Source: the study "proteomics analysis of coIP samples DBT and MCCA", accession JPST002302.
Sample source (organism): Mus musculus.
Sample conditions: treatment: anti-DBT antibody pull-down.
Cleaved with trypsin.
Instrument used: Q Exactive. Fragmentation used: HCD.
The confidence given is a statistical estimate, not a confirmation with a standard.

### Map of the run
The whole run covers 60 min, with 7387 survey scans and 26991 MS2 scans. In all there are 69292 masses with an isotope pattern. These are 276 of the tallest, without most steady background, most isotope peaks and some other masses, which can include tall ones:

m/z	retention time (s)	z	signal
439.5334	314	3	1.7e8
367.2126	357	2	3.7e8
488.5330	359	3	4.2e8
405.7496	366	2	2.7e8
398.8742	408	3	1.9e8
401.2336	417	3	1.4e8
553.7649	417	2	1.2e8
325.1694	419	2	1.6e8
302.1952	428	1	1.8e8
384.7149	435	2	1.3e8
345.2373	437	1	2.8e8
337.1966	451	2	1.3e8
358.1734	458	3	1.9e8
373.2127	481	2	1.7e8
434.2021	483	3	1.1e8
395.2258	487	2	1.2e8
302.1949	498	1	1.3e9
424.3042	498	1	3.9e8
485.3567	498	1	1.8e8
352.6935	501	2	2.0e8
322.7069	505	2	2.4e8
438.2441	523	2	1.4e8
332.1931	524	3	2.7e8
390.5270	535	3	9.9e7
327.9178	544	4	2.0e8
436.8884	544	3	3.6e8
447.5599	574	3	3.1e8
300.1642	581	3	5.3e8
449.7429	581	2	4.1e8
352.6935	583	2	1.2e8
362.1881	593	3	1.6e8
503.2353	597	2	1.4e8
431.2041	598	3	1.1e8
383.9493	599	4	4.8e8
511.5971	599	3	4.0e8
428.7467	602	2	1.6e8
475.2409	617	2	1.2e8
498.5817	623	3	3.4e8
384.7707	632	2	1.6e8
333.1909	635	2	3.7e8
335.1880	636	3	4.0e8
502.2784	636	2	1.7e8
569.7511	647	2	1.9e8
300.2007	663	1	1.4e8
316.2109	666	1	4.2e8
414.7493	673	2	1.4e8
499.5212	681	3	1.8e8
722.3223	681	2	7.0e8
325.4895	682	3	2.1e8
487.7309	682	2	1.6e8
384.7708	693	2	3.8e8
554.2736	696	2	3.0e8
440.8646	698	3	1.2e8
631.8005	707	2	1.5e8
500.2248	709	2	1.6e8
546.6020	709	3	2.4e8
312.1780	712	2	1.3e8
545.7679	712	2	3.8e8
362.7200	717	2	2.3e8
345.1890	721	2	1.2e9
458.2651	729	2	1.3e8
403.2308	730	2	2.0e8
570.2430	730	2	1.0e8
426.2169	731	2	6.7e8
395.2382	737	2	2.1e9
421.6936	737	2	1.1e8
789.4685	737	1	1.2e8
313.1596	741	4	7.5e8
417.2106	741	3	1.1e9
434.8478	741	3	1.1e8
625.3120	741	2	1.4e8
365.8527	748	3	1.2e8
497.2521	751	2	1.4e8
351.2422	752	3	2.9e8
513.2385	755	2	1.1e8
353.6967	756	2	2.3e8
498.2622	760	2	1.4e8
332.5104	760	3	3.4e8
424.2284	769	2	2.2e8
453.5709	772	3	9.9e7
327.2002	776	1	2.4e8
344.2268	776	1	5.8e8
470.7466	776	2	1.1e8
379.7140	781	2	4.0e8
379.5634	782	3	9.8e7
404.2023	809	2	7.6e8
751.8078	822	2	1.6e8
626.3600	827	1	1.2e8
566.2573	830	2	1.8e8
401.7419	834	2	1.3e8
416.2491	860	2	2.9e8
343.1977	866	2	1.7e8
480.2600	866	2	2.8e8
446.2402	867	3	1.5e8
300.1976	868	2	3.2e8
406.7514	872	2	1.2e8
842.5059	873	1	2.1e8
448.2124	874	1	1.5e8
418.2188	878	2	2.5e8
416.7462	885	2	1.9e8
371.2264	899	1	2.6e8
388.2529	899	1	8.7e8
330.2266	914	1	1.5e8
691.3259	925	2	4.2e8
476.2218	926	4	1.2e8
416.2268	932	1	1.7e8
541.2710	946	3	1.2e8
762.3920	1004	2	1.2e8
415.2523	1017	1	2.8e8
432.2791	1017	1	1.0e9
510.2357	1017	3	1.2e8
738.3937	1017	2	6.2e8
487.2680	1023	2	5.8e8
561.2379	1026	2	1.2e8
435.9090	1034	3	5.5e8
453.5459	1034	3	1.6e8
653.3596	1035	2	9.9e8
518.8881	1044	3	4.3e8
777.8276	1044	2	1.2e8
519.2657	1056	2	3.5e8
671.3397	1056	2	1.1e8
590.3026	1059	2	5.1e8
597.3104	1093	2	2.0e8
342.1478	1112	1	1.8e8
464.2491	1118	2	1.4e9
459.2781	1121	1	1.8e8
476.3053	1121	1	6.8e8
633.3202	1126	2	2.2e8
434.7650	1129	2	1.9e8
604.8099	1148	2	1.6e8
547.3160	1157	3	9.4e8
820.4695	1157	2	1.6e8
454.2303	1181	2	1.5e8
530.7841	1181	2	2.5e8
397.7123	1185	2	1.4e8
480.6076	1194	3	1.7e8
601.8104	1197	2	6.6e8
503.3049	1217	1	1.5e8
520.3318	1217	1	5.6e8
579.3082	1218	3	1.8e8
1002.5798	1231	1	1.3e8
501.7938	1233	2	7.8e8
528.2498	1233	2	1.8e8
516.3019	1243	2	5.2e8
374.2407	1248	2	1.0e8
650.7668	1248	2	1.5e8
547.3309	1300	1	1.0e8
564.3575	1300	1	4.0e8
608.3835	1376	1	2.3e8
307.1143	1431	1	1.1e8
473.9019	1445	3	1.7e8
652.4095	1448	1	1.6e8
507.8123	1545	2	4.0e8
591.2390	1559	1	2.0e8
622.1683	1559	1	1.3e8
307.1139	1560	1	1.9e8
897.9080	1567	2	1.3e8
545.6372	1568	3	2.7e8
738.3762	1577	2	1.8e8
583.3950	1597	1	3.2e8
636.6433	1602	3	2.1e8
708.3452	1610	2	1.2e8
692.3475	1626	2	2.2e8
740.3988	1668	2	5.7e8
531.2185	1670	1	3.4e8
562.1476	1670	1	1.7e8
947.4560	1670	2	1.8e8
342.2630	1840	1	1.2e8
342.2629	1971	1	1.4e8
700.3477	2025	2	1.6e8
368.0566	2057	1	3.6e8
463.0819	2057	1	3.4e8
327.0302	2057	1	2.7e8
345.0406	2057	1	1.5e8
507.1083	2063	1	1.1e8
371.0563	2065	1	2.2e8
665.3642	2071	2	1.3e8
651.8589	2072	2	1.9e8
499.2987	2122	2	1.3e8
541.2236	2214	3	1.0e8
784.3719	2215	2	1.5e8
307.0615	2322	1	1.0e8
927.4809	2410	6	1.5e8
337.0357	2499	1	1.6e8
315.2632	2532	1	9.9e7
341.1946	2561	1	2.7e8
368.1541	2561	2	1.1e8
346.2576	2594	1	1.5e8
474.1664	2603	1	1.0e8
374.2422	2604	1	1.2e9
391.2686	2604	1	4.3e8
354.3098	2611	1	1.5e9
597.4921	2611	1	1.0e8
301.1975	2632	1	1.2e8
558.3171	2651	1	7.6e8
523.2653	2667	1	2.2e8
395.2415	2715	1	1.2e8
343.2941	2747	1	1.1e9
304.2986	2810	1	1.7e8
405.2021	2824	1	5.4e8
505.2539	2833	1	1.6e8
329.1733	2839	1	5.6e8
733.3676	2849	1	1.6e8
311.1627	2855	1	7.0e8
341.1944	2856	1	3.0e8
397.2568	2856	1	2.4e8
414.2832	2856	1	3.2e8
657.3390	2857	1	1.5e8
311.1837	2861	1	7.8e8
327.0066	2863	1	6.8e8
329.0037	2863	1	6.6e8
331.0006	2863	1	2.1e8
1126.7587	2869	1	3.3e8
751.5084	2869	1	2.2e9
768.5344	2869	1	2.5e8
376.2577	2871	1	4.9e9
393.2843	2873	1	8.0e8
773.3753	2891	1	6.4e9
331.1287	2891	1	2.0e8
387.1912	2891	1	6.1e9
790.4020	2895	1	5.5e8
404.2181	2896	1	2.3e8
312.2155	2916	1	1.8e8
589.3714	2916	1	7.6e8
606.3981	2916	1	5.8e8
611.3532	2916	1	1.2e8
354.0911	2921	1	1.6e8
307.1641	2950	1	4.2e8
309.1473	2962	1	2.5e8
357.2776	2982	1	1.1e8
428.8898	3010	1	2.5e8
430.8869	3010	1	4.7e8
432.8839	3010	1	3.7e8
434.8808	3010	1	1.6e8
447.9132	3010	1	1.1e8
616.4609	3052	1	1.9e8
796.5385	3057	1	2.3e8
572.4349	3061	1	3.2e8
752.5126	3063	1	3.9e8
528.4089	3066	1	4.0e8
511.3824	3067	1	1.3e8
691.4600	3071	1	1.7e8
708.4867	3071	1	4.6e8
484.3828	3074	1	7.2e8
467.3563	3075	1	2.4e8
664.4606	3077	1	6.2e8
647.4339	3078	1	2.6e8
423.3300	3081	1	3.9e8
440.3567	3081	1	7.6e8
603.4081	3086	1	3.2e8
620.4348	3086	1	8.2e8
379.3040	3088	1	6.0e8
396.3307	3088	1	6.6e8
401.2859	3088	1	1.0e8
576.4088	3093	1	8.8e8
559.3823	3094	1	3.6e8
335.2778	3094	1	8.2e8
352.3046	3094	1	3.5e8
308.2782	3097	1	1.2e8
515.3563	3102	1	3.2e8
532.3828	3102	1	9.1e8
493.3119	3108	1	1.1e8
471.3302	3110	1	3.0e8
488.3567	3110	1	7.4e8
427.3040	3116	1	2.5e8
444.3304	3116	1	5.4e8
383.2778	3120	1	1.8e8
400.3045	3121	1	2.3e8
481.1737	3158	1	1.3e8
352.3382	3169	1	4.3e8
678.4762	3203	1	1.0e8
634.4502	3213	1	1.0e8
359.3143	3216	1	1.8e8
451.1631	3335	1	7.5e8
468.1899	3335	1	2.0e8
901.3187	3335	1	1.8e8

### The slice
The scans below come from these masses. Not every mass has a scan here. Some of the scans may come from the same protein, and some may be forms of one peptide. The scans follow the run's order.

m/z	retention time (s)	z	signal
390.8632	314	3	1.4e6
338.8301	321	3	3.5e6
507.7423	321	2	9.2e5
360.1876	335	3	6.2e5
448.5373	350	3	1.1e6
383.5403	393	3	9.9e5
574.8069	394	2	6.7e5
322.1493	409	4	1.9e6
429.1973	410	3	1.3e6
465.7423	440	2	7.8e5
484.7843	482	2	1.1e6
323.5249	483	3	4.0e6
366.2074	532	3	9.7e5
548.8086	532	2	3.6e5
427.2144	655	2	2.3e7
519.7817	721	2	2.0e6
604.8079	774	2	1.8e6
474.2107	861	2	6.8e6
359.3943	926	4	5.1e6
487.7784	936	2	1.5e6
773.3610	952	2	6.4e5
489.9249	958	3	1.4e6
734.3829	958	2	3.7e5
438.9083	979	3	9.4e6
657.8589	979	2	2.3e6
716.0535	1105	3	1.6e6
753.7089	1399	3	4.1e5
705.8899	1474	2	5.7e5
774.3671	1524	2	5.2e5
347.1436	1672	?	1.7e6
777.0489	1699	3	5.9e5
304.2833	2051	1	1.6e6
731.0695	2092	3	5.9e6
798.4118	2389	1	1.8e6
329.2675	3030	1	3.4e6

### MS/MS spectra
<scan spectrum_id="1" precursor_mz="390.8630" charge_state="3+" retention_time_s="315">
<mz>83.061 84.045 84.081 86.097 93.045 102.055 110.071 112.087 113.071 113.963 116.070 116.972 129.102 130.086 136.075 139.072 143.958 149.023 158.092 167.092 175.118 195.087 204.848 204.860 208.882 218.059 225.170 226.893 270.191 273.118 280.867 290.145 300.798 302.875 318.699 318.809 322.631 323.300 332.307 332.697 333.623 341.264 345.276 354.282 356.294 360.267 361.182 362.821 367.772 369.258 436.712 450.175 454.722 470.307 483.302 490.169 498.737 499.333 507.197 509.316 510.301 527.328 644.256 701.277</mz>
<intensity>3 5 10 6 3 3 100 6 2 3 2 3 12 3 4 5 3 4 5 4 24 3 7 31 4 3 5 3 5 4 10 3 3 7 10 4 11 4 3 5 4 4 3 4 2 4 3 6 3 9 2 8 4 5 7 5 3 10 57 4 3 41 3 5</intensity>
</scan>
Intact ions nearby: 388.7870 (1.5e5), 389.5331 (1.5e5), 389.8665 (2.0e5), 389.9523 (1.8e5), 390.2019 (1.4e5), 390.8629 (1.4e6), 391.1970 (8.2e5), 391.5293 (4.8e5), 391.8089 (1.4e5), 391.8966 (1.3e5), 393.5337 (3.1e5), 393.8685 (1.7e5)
Explained peaks:
immonium L/I	86.097
immonium H	110.071
immonium R-17	112.087
y1-17	158.092
int. GH-28	167.092
y1	175.118
int. GH	195.087
int. GC(cam)	218.059
b2	270.191
y2-17	273.118
y2	290.145
y5^2	322.631
b6^2	332.697
a3	341.264
b3	369.258
y3	450.175
b4	470.307
y4-17	490.169
b9^2	498.737
a5	499.333
y4	507.197
b5-18	509.316
b5-17	510.301
b5	527.328
y5	644.256
y6	701.277
Suggested sequence: RLVTGHGC(cam)DR
Certainty: confident, 99%

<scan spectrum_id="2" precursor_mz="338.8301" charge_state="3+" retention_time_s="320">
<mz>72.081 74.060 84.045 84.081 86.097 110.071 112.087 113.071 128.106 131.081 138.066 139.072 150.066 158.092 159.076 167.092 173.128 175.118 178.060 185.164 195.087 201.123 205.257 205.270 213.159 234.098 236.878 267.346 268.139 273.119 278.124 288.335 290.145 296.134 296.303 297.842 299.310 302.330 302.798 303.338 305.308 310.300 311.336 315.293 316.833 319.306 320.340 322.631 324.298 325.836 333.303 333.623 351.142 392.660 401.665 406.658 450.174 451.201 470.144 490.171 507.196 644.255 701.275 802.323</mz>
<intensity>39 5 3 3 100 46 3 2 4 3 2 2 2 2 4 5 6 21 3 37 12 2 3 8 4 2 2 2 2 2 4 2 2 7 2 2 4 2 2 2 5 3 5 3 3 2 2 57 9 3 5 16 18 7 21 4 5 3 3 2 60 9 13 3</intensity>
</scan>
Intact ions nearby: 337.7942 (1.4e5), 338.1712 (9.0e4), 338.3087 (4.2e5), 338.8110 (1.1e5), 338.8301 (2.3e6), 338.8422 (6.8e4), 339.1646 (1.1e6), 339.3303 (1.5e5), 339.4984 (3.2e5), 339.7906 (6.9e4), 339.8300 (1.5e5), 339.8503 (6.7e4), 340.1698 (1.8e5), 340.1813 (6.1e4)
Compared with scan 1, this peptide measures about 156.10 Da lighter. The peaks in common include that scan's y1, y2, y3, y4, y5, y5^2 and y6. Shifted by that mass: that scan's b3 to 213.159 (b2 here).
Explained peaks:
immonium V	72.081
immonium T	74.060
immonium L/I	86.097
immonium H	110.071
immonium R-17	112.087
int. TG-28	131.081
y1-17	158.092
int. TG	159.076
int. GH-28	167.092
int. VT-28	173.128
y1	175.118
a2	185.164
int. GH	195.087
int. VT	201.123
b2	213.159
y2-17	273.119
int. TGH-18	278.124
y2	290.145
int. TGH	296.134
y5^2	322.631
y6^2	351.142
y7-18^2	392.660
y7^2	401.665
y3	450.174
y8^2	451.201
int. HGC(cam)D	470.144
y4-17	490.171
y4	507.196
y5	644.255
y6	701.275
y7	802.323
Suggested sequence: LVTGHGC(cam)DR
Certainty: confident, 99%

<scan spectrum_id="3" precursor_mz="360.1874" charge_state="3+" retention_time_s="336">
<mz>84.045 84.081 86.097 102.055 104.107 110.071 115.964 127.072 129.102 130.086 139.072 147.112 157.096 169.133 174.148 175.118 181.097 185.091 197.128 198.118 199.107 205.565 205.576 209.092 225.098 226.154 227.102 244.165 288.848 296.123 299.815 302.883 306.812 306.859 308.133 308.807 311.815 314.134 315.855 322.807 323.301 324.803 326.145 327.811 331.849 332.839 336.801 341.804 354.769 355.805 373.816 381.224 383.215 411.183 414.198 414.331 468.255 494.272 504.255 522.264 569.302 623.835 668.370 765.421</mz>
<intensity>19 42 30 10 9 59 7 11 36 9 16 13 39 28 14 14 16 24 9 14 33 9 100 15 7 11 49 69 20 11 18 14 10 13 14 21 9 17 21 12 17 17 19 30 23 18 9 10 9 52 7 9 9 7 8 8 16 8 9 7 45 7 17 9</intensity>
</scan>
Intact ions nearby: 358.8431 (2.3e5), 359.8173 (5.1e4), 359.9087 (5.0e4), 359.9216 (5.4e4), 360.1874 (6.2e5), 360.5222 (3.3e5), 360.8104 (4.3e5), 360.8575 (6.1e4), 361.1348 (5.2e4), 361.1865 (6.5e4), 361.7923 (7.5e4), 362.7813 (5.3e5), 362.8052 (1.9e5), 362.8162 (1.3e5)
Explained peaks:
immonium E-18	84.045
immonium K-17	84.081
immonium E	102.055
immonium H	110.071
y1-18	129.102
y1-17	130.086
y1	147.112
a2	157.096
b2	185.091
y2-18	226.154
y2	244.165
b3-18	296.123
int. TSH-18	308.133
b3	314.134
int. TSH	326.145
y3	381.224
y7^2	383.215
b4	411.183
y4	468.255
int. PVTSH	522.264
y5	569.302
y6	668.370
y7	765.421
Suggested sequence: SPEPVTSHPK
Certainty: confident, 99%

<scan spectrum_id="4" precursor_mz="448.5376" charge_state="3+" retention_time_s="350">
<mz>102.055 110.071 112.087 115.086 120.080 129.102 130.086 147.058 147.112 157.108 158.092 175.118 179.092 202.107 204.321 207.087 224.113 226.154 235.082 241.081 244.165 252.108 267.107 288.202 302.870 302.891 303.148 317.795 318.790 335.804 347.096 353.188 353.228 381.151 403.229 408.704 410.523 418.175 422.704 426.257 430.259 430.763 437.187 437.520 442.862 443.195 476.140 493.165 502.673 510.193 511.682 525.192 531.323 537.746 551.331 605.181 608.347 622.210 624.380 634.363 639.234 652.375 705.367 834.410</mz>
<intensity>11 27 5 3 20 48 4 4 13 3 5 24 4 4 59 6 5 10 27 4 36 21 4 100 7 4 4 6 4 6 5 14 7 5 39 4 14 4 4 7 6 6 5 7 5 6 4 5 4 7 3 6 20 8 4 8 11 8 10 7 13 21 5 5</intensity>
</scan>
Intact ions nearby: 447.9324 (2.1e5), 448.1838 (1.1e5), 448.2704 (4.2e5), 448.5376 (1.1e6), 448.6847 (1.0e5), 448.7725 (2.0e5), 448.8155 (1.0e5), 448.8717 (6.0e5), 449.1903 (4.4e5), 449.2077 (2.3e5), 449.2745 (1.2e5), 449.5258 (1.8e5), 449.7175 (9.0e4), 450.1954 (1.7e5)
Explained peaks:
immonium E	102.055
immonium H	110.071
immonium R-17	112.087
y1-18	157.108
y1-17	158.092
y1	175.118
a2	224.113
b2-17	235.082
b2	252.108
int. HE	267.107
y2	288.202
int. MK(carb)	303.148
y5^2	353.188
b3	381.151
y3	403.229
y6-18^2	408.704
y9^3	410.523
int. MK(carb)D	418.175
prec-17^3	442.862
prec-17^3 13C	443.195
b4-17	493.165
b4	510.193
int. HEEE	525.192
y8-18^2	537.746
b5-17	622.210
b5	639.234
y5	705.367
y6	834.410
Suggested sequence: NHEEEMK(carb)DLR
Certainty: likely, 75%

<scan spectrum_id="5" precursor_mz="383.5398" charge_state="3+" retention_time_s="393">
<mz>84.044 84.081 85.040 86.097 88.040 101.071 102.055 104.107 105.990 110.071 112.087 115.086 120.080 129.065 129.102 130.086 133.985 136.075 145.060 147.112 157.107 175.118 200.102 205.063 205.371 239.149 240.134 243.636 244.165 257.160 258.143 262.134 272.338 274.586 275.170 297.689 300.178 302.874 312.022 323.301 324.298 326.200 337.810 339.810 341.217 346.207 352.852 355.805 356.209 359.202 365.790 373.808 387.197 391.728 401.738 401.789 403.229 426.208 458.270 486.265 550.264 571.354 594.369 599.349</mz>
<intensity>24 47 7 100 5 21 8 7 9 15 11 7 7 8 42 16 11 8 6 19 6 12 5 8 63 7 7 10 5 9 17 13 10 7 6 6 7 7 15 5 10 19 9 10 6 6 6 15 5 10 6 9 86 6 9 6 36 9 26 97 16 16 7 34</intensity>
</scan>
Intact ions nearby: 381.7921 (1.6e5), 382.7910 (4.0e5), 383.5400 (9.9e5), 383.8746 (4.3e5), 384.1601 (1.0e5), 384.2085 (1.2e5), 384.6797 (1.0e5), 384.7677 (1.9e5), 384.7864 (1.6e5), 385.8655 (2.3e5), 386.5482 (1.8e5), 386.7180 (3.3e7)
Explained peaks:
immonium E-18	84.044
immonium K-17	84.081
immonium L/I	86.097
immonium Q	101.071
immonium E	102.055
immonium R-17	112.087
int. GA	129.065
y1-18	129.102
y1-17	130.086
y1	147.112
int. AQ	200.102
int. M(ox)G	205.063
b4^2	243.636
y2-18	257.160
y2-17	258.143
y2	275.170
b5^2	300.178
y3	346.207
a3	359.202
b3	387.197
y4	403.229
a4	458.270
b4	486.265
y5	550.264
a5	571.354
b5	599.349
Suggested sequence: RTEVLM(ox)GAQK
Certainty: confident, 99%

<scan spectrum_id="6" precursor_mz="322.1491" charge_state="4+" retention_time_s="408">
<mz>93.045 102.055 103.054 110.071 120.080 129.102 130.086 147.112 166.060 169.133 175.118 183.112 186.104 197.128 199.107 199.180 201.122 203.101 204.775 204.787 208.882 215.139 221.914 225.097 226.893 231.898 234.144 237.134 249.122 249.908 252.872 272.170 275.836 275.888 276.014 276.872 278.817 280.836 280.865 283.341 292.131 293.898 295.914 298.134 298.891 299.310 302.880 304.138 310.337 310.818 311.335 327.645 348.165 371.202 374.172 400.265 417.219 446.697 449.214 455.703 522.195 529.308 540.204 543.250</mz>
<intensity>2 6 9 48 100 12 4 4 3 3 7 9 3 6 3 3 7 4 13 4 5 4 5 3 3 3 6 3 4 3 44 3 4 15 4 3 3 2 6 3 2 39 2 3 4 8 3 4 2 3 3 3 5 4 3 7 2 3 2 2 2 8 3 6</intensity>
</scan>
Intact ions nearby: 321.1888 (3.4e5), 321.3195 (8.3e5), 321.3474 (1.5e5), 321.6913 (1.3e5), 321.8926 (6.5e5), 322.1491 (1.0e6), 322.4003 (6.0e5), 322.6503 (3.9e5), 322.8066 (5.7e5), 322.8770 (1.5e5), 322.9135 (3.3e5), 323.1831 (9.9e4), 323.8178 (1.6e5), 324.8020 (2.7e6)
Explained peaks:
immonium E	102.055
immonium H	110.071
immonium F	120.080
y1-18	129.102
y1-17	130.086
y1	147.112
y3^2	186.104
y2	234.144
a2	249.122
y8^3	304.138
y6-18^2	327.645
y3	371.202
y8-18^2	446.697
y8^2	455.703
y5	543.250
Suggested sequence: FEVHTEGDHSK
Certainty: confident, 98%

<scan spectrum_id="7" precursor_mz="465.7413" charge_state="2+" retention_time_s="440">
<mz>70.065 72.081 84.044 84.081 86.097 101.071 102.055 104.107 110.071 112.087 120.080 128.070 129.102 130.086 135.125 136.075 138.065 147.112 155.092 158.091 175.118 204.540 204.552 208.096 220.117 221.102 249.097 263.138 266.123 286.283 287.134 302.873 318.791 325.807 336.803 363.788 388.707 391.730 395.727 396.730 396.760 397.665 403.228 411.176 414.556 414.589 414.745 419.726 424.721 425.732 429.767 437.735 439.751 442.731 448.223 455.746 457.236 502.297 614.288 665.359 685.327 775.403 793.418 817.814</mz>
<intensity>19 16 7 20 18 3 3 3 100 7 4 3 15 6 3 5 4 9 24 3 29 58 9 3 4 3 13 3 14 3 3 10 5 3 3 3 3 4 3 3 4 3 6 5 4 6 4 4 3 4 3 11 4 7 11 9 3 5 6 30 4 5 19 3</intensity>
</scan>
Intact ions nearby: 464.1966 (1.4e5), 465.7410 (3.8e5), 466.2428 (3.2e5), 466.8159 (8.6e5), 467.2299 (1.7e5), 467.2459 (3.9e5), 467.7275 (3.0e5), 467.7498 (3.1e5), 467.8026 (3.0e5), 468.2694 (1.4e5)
Explained peaks:
immonium V	72.081
immonium E-18	84.044
immonium Q	101.071
immonium E	102.055
immonium H	110.071
immonium R-17	112.087
immonium Y	136.075
y1-17	158.091
y1	175.118
b2-17	249.097
int. YV	263.138
b2	266.123
y2-17	287.134
y3	403.228
b3-18	411.176
y4	502.297
y5	665.359
y6-18	775.403
y6	793.418
Suggested sequence: HQYVVER
Certainty: confident, 99%

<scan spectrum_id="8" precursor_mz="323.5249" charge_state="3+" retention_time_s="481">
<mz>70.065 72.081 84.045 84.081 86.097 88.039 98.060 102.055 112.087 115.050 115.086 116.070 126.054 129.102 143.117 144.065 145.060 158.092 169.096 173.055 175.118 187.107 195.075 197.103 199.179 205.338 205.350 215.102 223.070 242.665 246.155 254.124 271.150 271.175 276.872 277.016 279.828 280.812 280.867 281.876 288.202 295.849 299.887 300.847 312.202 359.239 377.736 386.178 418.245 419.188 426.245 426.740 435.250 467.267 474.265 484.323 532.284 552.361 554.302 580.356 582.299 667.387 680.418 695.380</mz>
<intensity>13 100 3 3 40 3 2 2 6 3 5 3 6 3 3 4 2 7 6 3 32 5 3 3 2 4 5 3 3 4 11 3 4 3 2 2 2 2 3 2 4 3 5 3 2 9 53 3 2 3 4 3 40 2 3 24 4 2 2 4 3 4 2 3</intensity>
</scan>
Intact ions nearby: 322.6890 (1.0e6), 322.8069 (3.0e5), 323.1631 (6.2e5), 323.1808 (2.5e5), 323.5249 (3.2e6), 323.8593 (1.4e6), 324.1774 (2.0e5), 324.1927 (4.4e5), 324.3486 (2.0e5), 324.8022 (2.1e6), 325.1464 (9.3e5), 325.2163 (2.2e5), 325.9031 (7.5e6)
Explained peaks:
immonium P	70.065
immonium V	72.081
immonium L/I	86.097
immonium D	88.039
immonium R-17	112.087
int. GG	115.050
int. DG-28	145.060
y1-17	158.092
int. DG	173.055
y1	175.118
a2	187.107
b2	215.102
y4^2	242.665
int. GGR	271.150
y2-17	271.175
y2	288.202
y5-17^2	312.202
y7^2	377.736
int. DGGR	386.178
y8-18^2	426.245
y8-17^2	426.740
y8^2	435.250
y4	484.323
a6	554.302
b6	582.299
y6-17	680.418
Suggested sequence: VDGGRPVLR
Certainty: confident, 99%

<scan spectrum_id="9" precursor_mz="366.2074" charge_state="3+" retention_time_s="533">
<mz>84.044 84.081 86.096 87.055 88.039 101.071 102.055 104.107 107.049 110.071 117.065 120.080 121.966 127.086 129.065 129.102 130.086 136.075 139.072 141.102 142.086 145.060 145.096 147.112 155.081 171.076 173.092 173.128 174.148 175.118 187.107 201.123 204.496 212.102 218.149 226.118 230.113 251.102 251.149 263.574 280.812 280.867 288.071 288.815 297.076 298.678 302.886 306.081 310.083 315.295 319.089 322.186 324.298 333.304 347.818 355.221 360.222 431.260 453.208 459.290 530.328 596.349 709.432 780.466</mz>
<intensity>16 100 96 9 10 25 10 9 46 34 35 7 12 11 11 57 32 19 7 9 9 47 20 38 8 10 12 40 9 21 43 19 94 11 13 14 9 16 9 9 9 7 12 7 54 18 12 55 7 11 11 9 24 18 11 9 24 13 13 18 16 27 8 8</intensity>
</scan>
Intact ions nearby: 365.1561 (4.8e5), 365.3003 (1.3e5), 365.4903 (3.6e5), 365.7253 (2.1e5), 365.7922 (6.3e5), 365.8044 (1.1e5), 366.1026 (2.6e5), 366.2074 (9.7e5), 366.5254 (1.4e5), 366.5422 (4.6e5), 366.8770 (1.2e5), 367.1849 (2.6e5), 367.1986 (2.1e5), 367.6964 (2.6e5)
Explained peaks:
immonium K-17	84.081
immonium L/I	86.096
immonium H	110.071
a2	117.065
y1-18	129.102
y1-17	130.086
b2	145.060
y3^2	145.096
y1	147.112
y2-17	201.123
int. GAT-18	212.102
y2	218.149
int. GAT	230.113
y6^2	298.678
int. ALH	322.186
y7^2	355.221
y4	360.222
y5	459.290
y6	596.349
y7	709.432
y8	780.466
Suggested sequence: SGATALHVAAAK
Certainty: confident, 98%

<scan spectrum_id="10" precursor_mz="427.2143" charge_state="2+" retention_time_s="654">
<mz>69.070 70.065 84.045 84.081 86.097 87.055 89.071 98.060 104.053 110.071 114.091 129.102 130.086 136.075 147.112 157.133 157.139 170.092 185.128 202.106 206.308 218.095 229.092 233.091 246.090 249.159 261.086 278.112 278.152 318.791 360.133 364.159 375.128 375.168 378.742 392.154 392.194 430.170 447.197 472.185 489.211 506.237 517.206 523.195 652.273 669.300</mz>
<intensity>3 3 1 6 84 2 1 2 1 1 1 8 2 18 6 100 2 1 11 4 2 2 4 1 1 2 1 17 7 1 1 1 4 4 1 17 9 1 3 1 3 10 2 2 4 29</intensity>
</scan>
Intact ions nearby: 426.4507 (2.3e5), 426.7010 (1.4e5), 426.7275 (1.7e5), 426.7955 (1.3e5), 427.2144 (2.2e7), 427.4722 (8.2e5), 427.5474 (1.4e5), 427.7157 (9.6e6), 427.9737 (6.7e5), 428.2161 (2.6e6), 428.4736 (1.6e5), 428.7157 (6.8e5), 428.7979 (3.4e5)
Explained peaks:
immonium K-17	84.081
immonium L/I	86.097
immonium N	87.055
immonium M	104.053
y1-18	129.102
y1-17	130.086
immonium Y	136.075
y1	147.112
a2	157.133
b2	185.128
int. NM-28	218.095
int. NN	229.092
int. NM	246.090
int. YN	278.112
y2	278.152
int. NNM	360.133
y3-17	375.168
int. YNN	392.154
y3	392.194
y4-17	489.211
y4	506.237
int. YNNM	523.195
y5-17	652.273
y5	669.300
Suggested sequence: AIYNNMK
Certainty: confident, 99%

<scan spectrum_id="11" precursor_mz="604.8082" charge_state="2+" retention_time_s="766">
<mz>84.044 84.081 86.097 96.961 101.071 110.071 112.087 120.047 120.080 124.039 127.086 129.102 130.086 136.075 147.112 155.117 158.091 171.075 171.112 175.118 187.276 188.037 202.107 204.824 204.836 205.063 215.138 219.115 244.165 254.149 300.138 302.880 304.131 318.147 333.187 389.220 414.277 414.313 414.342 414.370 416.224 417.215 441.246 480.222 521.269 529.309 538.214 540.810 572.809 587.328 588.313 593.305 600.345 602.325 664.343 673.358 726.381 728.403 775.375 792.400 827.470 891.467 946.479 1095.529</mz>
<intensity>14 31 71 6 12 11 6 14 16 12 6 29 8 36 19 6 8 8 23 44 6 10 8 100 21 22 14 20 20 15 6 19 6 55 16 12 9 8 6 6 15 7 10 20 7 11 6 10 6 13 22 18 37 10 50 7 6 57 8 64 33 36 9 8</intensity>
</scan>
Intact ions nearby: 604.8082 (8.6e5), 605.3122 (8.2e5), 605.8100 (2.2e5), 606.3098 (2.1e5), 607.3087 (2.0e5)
Explained peaks:
immonium Q-17	84.044
immonium L/I	86.097
immonium Q	101.071
immonium R-17	112.087
y1-17	158.091
b2	171.112
y1	175.118
b3-64	254.149
b3-18	300.138
int. GM(ox)V	304.131
b3	318.147
y3	333.187
a4	389.220
y4-64	416.224
b4	417.215
y4	480.222
y5-64	529.309
prec-64^2	572.809
y5	593.305
y6-64	600.345
y6	664.343
y7-64	728.403
y7-17	775.375
y7	792.400
y8-64	827.470
y8	891.467
y10	1095.529
Suggested sequence: LGM(ox)VQAIM(ox)SAR
Certainty: confident, 99%

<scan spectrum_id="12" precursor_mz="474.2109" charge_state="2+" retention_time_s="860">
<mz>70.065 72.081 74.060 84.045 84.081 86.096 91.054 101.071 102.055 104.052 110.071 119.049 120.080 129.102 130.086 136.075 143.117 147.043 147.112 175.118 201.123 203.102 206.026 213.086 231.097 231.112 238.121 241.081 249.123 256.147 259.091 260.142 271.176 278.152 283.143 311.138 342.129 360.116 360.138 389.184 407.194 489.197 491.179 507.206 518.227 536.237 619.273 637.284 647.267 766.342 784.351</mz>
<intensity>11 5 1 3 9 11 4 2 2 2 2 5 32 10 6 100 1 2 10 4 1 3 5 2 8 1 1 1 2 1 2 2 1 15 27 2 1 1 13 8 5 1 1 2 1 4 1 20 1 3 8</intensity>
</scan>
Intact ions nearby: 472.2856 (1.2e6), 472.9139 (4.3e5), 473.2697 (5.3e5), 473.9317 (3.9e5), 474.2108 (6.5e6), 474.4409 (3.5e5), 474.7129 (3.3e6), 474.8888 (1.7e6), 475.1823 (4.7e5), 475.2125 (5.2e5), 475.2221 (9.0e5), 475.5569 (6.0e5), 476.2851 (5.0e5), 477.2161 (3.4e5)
Explained peaks:
immonium T	74.060
immonium E-18	84.045
immonium K-17	84.081
immonium E	102.055
immonium M	104.052
immonium F	120.080
y1-18	129.102
y1-17	130.086
immonium Y	136.075
y1	147.112
int. TE-28	203.102
int. TE-18	213.086
int. TE	231.097
int. FT-18	231.112
int. EE-18	241.081
int. FT	249.123
int. EE	259.091
y2-18	260.142
y2	278.152
a2	283.143
b2	311.138
int. TEE-18	342.129
int. TEE	360.138
y3-18	389.184
y3	407.194
int. TEEM	491.179
int. FTEE	507.206
y4-18	518.227
y4	536.237
y5-18	619.273
y5	637.284
y6-18	766.342
y6	784.351
Suggested sequence: YFTEEMK
Certainty: confident, 99%

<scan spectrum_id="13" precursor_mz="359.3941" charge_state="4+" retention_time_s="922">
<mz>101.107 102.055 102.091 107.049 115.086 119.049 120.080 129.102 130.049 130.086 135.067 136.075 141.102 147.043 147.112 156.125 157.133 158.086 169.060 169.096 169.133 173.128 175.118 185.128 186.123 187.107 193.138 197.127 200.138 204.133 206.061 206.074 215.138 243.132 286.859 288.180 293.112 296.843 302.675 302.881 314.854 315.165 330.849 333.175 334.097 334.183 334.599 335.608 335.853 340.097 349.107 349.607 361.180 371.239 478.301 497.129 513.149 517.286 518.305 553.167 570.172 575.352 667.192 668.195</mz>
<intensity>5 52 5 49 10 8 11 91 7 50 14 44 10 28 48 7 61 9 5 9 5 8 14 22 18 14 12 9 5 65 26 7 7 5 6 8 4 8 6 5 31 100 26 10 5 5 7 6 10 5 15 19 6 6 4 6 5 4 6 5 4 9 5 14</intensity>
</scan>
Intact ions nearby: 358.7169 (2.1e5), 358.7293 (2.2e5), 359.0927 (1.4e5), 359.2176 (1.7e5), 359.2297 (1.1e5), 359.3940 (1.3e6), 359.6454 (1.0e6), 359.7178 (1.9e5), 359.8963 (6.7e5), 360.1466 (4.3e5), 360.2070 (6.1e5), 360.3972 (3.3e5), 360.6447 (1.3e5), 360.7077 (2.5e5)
Explained peaks:
immonium K	101.107
immonium E	102.055
y1-18	129.102
y1-17	130.086
immonium Y	136.075
y1	147.112
a2	157.133
y3-18^2	158.086
b2	185.128
y2-18	186.123
y2-17	187.107
y2	204.133
y3-18	315.165
y3	333.175
y6-17^2	361.180
Suggested sequence: ALEESNYELEGK and an iron(III) ion in place of three protons (+52.911 Da), position not fixed by the fragments
Certainty: possible, 40%

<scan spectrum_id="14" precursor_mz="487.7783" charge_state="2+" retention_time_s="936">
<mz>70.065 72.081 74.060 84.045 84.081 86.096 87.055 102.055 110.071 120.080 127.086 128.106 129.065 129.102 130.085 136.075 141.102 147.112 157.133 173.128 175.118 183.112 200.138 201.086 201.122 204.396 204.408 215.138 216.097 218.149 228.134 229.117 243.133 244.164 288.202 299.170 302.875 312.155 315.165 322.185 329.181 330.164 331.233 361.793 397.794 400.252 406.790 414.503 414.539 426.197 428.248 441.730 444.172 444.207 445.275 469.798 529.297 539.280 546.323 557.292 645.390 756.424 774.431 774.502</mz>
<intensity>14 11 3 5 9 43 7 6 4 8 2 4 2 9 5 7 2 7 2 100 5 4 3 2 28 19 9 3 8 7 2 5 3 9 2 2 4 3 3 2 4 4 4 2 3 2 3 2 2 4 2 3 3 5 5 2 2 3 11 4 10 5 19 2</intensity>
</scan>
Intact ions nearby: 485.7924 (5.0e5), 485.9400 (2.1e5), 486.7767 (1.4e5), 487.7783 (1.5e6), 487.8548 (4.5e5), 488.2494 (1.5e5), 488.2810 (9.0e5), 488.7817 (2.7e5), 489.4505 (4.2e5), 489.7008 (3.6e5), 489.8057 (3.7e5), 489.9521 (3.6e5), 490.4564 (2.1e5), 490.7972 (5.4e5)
Explained peaks:
immonium V	72.081
immonium T	74.060
immonium E-18	84.045
immonium K-17	84.081
immonium L/I	86.096
immonium N	87.055
immonium E	102.055
y1-18	129.102
y1-17	130.085
y1	147.112
a2	173.128
b2-18	183.112
y2-18	200.138
b2	201.122
int. LE-28	215.138
int. TN	216.097
y2	218.149
int. NI	228.134
int. EV	229.117
int. LE	243.133
int. NIA	299.170
b3-18	312.155
int. VTN	315.165
int. TNI	329.181
b3	330.164
y3	331.233
y4-17	428.248
int. EVTN	444.207
y4	445.275
y5-17	529.297
y5	546.323
y6	645.390
y7-18	756.424
y7	774.431
Suggested sequence: SLEVTNIAK
Certainty: confident, 99%

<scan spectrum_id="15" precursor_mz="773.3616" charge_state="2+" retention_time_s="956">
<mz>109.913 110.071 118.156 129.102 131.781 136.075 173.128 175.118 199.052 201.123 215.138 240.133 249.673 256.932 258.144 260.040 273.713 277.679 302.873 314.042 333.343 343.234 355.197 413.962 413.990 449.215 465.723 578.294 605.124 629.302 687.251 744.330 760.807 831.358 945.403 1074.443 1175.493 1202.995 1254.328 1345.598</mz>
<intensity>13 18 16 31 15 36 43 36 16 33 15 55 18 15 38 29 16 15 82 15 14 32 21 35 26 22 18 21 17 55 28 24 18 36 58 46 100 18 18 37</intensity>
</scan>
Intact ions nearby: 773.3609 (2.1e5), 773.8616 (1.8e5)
Explained peaks:
immonium Y	136.075
a2	173.128
y1	175.118
b2	201.123
int. LT	215.138
b3-18	240.133
b3	258.144
y3-17	449.215
y4	629.302
y5	744.330
y6	831.358
y7	945.403
y8	1074.443
y9	1175.493
y11	1345.598
Suggested sequence: VTGLTENSDYQYR
Certainty: confident, 99%

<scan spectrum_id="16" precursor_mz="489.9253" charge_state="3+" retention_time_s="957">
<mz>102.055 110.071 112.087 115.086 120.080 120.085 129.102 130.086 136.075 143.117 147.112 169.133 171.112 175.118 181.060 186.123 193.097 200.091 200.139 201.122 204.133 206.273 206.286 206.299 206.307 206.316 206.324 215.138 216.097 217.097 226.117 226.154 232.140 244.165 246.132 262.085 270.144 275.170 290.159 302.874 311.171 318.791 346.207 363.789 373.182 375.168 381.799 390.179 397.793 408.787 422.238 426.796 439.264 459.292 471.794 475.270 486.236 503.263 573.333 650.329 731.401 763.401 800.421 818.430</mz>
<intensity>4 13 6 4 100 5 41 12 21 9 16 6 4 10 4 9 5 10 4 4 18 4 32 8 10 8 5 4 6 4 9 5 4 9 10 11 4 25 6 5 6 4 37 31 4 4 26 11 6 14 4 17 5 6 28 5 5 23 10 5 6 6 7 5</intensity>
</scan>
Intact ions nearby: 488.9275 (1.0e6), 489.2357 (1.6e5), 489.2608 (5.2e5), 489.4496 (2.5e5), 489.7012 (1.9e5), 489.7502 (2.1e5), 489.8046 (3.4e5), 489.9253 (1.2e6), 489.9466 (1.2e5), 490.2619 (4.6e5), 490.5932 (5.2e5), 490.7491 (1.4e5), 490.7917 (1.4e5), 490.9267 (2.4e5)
Explained peaks:
immonium F	120.080
y1-18	129.102
y1-17	130.086
y1	147.112
y2-18	186.123
y2	204.133
b2-17	226.117
y3	275.170
y4	346.207
int. NM(ox)L	375.168
b3	390.179
b4-64	439.264
y5	459.292
a4	475.270
b4-17	486.236
b4	503.263
y6	573.333
b5	650.329
y8	731.401
y9-18	800.421
y9	818.430
Suggested sequence: KNM(ox)LFSGTNIAAGK
Certainty: confident, 99%

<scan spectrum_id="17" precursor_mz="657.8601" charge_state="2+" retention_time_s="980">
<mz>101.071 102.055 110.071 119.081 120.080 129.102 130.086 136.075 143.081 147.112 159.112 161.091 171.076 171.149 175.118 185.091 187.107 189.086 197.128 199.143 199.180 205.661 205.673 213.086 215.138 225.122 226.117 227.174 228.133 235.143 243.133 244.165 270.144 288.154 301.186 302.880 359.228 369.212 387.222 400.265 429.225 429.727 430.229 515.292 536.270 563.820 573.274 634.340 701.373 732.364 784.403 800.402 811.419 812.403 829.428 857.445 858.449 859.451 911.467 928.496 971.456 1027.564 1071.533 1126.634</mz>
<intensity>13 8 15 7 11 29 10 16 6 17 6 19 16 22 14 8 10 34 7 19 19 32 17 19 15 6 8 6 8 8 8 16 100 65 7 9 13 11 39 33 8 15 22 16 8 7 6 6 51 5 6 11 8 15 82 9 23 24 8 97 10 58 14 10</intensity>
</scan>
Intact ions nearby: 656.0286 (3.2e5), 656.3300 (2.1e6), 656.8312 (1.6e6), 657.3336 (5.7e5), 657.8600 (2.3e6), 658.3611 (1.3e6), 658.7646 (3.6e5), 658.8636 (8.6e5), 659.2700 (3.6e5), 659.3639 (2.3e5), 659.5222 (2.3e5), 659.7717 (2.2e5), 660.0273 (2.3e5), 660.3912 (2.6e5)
Explained peaks:
immonium Q	101.071
y1-18	129.102
y1-17	130.086
y1	147.112
int. SV-28	159.112
a2	161.091
b2-18	171.076
int. VV-28	171.149
int. SV	187.107
b2	189.086
int. VV	199.143
int. VQ	228.133
y2	244.165
b3-18	270.144
b3	288.154
a4	359.228
b4-18	369.212
b4	387.222
y3	400.265
y4	515.292
y9^2	563.820
y5	701.373
y6-18	811.419
y6-17	812.403
y6	829.428
y7-17	911.467
y7	928.496
y8	1027.564
y9	1126.634
Suggested sequence: TSVVVQWDRPK
Certainty: confident, 99%

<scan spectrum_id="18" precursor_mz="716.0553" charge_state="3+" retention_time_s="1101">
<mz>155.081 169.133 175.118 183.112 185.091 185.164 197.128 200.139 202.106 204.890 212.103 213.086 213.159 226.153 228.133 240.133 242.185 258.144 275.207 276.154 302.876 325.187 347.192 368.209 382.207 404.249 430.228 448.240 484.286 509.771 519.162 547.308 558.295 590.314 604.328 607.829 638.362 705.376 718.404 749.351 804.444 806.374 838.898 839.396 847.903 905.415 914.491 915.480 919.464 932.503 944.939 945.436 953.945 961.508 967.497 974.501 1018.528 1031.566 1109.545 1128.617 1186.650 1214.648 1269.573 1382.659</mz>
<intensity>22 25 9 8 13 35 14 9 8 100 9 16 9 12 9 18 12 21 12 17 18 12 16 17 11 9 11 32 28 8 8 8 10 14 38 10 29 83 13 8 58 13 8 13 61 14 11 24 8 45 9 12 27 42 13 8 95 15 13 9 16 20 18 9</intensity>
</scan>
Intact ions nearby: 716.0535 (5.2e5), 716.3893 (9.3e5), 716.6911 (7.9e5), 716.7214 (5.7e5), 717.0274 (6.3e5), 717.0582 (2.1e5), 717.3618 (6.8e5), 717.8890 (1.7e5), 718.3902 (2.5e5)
Explained peaks:
int. PG	155.081
int. PV-28	169.133
a2	185.164
int. PV	197.128
int. VQ-28	200.139
b2	213.159
int. VQ	228.133
y2-18	258.144
y2	276.154
int. PVQ	325.187
y3	347.192
b7^2	368.209
int. GPVQ	382.207
y4-18	430.228
y4	448.240
b4	484.286
b10^2	509.771
y5	547.308
b11^2	558.295
y6	604.328
b12^2	607.829
b6	638.362
y7	705.376
y8	804.444
y9-18	914.491
y9-17	915.480
y9	932.503
b9	961.508
y19^2	967.497
b10	1018.528
y10	1031.566
y11	1128.617
a12	1186.650
b12	1214.648
Suggested sequence: VLDRPGPPEGPVQVTGVTAEK
Certainty: confident, 99%

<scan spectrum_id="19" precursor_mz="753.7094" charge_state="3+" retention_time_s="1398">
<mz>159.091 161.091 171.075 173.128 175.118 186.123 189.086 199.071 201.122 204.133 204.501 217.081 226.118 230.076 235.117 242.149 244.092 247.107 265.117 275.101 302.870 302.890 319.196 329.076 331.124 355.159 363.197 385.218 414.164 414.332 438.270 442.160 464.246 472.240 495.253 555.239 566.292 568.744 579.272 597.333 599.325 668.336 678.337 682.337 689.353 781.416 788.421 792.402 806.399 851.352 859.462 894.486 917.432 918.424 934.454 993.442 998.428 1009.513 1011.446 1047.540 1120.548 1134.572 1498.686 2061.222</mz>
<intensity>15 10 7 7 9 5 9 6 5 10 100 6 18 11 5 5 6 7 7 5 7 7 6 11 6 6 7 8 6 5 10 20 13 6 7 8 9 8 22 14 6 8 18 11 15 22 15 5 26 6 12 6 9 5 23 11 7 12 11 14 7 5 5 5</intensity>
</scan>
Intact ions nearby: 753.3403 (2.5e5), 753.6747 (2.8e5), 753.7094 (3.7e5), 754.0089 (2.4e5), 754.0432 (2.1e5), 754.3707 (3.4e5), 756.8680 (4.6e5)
Explained peaks:
immonium W	159.091
y3	319.196
y10-17^2	472.240
b7	566.292
y7	689.353
y8	788.421
y9	859.462
b11-18	993.442
b11	1011.446
y11	1047.540
y12	1134.572
Suggested sequence: APSGPGVWGDSISSTAVNNAAATK selected as M+1
Certainty: probable, 90%

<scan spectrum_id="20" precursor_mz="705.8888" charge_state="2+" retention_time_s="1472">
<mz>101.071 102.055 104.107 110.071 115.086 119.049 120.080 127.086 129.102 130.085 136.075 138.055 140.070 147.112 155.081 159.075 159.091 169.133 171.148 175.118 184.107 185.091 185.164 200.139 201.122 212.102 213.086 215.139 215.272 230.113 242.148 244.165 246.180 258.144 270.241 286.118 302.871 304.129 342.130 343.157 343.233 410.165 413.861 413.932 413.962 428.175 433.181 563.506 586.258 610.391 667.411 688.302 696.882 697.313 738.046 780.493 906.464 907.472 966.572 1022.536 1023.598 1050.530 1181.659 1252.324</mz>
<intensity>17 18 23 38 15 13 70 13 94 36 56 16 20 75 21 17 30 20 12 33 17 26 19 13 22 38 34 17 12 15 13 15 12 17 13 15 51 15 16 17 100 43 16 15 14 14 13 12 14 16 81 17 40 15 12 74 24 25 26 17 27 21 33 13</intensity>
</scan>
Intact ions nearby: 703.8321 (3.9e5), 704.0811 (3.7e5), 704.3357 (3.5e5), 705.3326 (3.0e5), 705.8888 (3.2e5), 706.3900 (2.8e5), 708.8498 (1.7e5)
Explained peaks:
a1	101.071
int. GP-28	127.086
y1-18	129.102
y1-17	130.085
y1	147.112
int. GP	155.081
int. TG	159.075
immonium W	159.091
b2-18	212.102
b2-17	213.086
b2	230.113
y2	246.180
y3	343.233
b5-17	428.175
y6	610.391
y7	667.411
prec-18^2	696.882
y8	780.493
y9	966.572
y10	1023.598
b11-18	1050.530
y12	1181.659
Suggested sequence: QTGTGWIGGPLPVK
Certainty: confident, 99%

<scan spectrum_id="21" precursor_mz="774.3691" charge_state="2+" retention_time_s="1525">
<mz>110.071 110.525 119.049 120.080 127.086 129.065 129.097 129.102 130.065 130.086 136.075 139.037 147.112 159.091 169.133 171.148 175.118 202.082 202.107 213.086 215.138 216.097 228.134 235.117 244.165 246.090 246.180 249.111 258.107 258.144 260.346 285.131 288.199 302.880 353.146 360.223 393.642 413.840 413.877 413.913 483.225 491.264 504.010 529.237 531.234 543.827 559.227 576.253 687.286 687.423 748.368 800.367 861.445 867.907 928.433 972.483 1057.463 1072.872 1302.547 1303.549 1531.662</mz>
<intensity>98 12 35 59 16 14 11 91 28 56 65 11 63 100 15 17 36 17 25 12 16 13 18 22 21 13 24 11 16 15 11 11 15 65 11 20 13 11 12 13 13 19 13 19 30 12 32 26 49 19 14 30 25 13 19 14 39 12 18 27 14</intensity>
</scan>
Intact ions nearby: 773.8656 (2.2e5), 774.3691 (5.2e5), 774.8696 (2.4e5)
Explained peaks:
immonium H	110.071
immonium F	120.080
y1-18	129.102
y1-17	130.086
immonium Y	136.075
y1	147.112
int. MN	246.090
y2	246.180
int. QE	258.107
int. FH	285.131
y3	360.223
y4	491.264
b8^2	529.237
a4	531.234
b4	559.227
int. YFHQ	576.253
b5	687.286
y6	748.368
b6	800.367
y7	861.445
b7	928.433
y8-17	972.483
b8	1057.463
b10	1302.547
b10 13C	1303.549
Suggested sequence: (pyro)-QYFHQLQEMNVK
Certainty: confident, 99%

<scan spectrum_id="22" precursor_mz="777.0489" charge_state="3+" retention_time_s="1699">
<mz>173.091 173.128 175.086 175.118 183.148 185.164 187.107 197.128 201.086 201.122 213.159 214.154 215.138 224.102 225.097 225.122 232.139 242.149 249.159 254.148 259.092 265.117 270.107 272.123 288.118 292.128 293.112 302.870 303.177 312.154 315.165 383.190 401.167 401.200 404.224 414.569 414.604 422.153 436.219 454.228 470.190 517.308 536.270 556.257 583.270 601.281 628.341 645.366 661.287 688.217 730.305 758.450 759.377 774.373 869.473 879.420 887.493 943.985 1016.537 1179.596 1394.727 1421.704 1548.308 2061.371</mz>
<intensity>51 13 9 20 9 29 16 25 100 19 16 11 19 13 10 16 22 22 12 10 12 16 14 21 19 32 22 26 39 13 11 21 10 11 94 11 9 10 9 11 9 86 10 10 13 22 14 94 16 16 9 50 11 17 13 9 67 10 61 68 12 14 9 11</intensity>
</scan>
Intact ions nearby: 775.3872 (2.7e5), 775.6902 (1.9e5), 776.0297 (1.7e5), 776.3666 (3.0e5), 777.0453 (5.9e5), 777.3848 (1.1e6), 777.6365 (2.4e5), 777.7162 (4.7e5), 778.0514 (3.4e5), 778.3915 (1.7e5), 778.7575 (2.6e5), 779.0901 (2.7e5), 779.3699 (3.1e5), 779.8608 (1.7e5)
Explained peaks:
int. TA	173.091
y1	175.118
int. IT-18	197.128
int. EA	201.086
int. LQ-28	214.154
int. IT	215.138
y2	232.139
int. LQ	242.149
int. Q(deam)E	259.092
int. YQ(deam)-28	265.117
int. AEA	272.123
a3	288.118
int. YQ	292.128
int. YQ(deam)	293.112
y3	303.177
int. EAEA	401.167
y4	404.224
int. YQ(deam)E	422.153
y5	517.308
y6-17	628.341
y6	645.366
y7	758.450
y8	887.493
y9	1016.537
y10	1179.596
Suggested sequence: DEAEALYQTKYQ(deam)ELQITAGR selected as M+1
Certainty: probable, 90%

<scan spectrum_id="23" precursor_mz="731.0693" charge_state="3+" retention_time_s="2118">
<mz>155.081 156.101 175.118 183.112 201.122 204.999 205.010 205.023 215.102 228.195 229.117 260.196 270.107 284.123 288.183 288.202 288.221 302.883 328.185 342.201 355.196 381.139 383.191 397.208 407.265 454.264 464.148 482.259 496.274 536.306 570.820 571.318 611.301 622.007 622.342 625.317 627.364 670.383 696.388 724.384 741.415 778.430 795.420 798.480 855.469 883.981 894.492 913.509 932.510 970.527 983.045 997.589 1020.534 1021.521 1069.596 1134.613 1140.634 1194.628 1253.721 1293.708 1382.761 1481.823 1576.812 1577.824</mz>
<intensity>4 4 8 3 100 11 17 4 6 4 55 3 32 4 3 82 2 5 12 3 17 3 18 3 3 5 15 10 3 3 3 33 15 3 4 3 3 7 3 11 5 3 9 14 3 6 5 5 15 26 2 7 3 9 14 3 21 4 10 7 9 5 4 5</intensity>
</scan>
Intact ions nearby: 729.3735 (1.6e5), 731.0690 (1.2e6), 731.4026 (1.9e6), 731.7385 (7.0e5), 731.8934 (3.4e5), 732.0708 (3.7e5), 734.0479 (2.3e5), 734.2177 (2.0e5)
Explained peaks:
int. PG	155.081
y1	175.118
a2	201.122
b2	229.117
int. PGD	270.107
int. PAD	284.123
y2	288.202
b3	328.185
int. IVE	342.201
int. PGDI	383.191
int. PADI	397.208
a5	454.264
b5	482.259
y11^2	570.820
y5	571.318
int. PGDIVE	611.301
y18^3	622.007
y18^3 13C	622.342
y12^2	627.364
y6	670.383
y14^2	741.415
y7	798.480
y16^2	855.469
y17^2	883.981
y8	913.509
y18^2	932.510
y9	970.527
y10	1069.596
y11	1140.634
y12	1253.721
y13	1382.761
y14	1481.823
Suggested sequence: DIVPGDIVEIAVGDKVPADIR
Certainty: confident, 99%

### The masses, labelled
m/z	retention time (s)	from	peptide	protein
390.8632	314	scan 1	RLVTGHGC(cam)DR	Lamb2
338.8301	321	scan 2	LVTGHGC(cam)DR	Lamb2
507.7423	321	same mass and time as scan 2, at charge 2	LVTGHGC(cam)DR	Lamb2
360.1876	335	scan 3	SPEPVTSHPK	Ttn
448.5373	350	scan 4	NHEEEMK(carb)DLR (uncertain)	KRT10 of Homo sapiens (or a close relative), a contaminant, if the peptide is right
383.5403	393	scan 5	RTEVLM(ox)GAQK	Lamb2
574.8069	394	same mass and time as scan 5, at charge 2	RTEVLM(ox)GAQK	Lamb2
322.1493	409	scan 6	FEVHTEGDHSK	Myom2
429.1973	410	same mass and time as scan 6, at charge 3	FEVHTEGDHSK	Myom2
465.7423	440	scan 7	HQYVVER	Ttn
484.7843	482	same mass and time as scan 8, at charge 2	VDGGRPVLR	Hspg2
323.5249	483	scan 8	VDGGRPVLR	Hspg2
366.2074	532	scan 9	SGATALHVAAAK	Ppp1r12b
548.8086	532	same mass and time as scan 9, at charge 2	SGATALHVAAAK	Ppp1r12b
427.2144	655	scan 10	AIYNNMK	Atp2a2 (or a close relative)
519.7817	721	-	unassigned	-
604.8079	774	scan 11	LGM(ox)VQAIM(ox)SAR	Lamb2
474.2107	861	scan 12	YFTEEMK	Myom2
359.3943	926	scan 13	ALEESNYELEGK and an iron(III) ion in place of three protons (+52.911 Da), position not fixed by the fragments (only a guess)	KRT10 of Homo sapiens (or a close relative), a contaminant, if the peptide is right
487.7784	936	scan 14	SLEVTNIAK	Ttn
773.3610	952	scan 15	VTGLTENSDYQYR	Ttn
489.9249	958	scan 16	KNM(ox)LFSGTNIAAGK	Atp2a2 (or a close relative)
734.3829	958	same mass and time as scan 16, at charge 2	KNM(ox)LFSGTNIAAGK	Atp2a2 (or a close relative)
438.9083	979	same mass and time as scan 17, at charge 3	TSVVVQWDRPK	Myom2
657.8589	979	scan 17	TSVVVQWDRPK	Myom2
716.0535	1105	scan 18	VLDRPGPPEGPVQVTGVTAEK	Ttn
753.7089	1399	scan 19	APSGPGVWGDSISSTAVNNAAATK selected as M+1	Tnrc6c
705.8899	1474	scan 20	QTGTGWIGGPLPVK	Tnrc6c
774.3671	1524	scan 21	(pyro)-QYFHQLQEMNVK	Lrpprc
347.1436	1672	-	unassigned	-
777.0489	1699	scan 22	DEAEALYQTKYQ(deam)ELQITAGR selected as M+1	-
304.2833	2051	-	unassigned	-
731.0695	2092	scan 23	DIVPGDIVEIAVGDKVPADIR	Atp2a2
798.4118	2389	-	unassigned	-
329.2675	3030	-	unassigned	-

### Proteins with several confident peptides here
- Scans 1, 2, 5 and 11: 4 peptides of Laminin subunit beta-2 (Lamb2, Q61292). These scans cover residues 498-507, 1239-1249 and 1368-1377 of its 1799 residues.
- Scans 3, 7, 14, 15 and 18: 5 peptides of Titin (Ttn, A2ASS6). These scans cover residues 3200-3206, 25504-25524, 25613-25621, 28916-28928 and 34476-34485 of its 35213 residues.
- Scans 6, 12 and 17: 3 peptides of Myomesin 2 (Myom2, Q14BI5). These scans cover residues 626-636, 956-966 and 1255-1261 of its 1463 residues.
- Scans 10, 16 and 23: 3 peptides of Sarcoplasmic/endoplasmic reticulum calcium ATPase 2 (Atp2a2, O55143). These scans cover residues 144-164, 205-218 and 751-757 of its 1044 residues. 2 of the peptides could also come from a close relative.
- Scans 19 and 20: 2 peptides of Trinucleotide repeat-containing gene 6C protein (Tnrc6c, Q3UHC0). These scans cover residues 530-553 and 687-700 of its 1690 residues.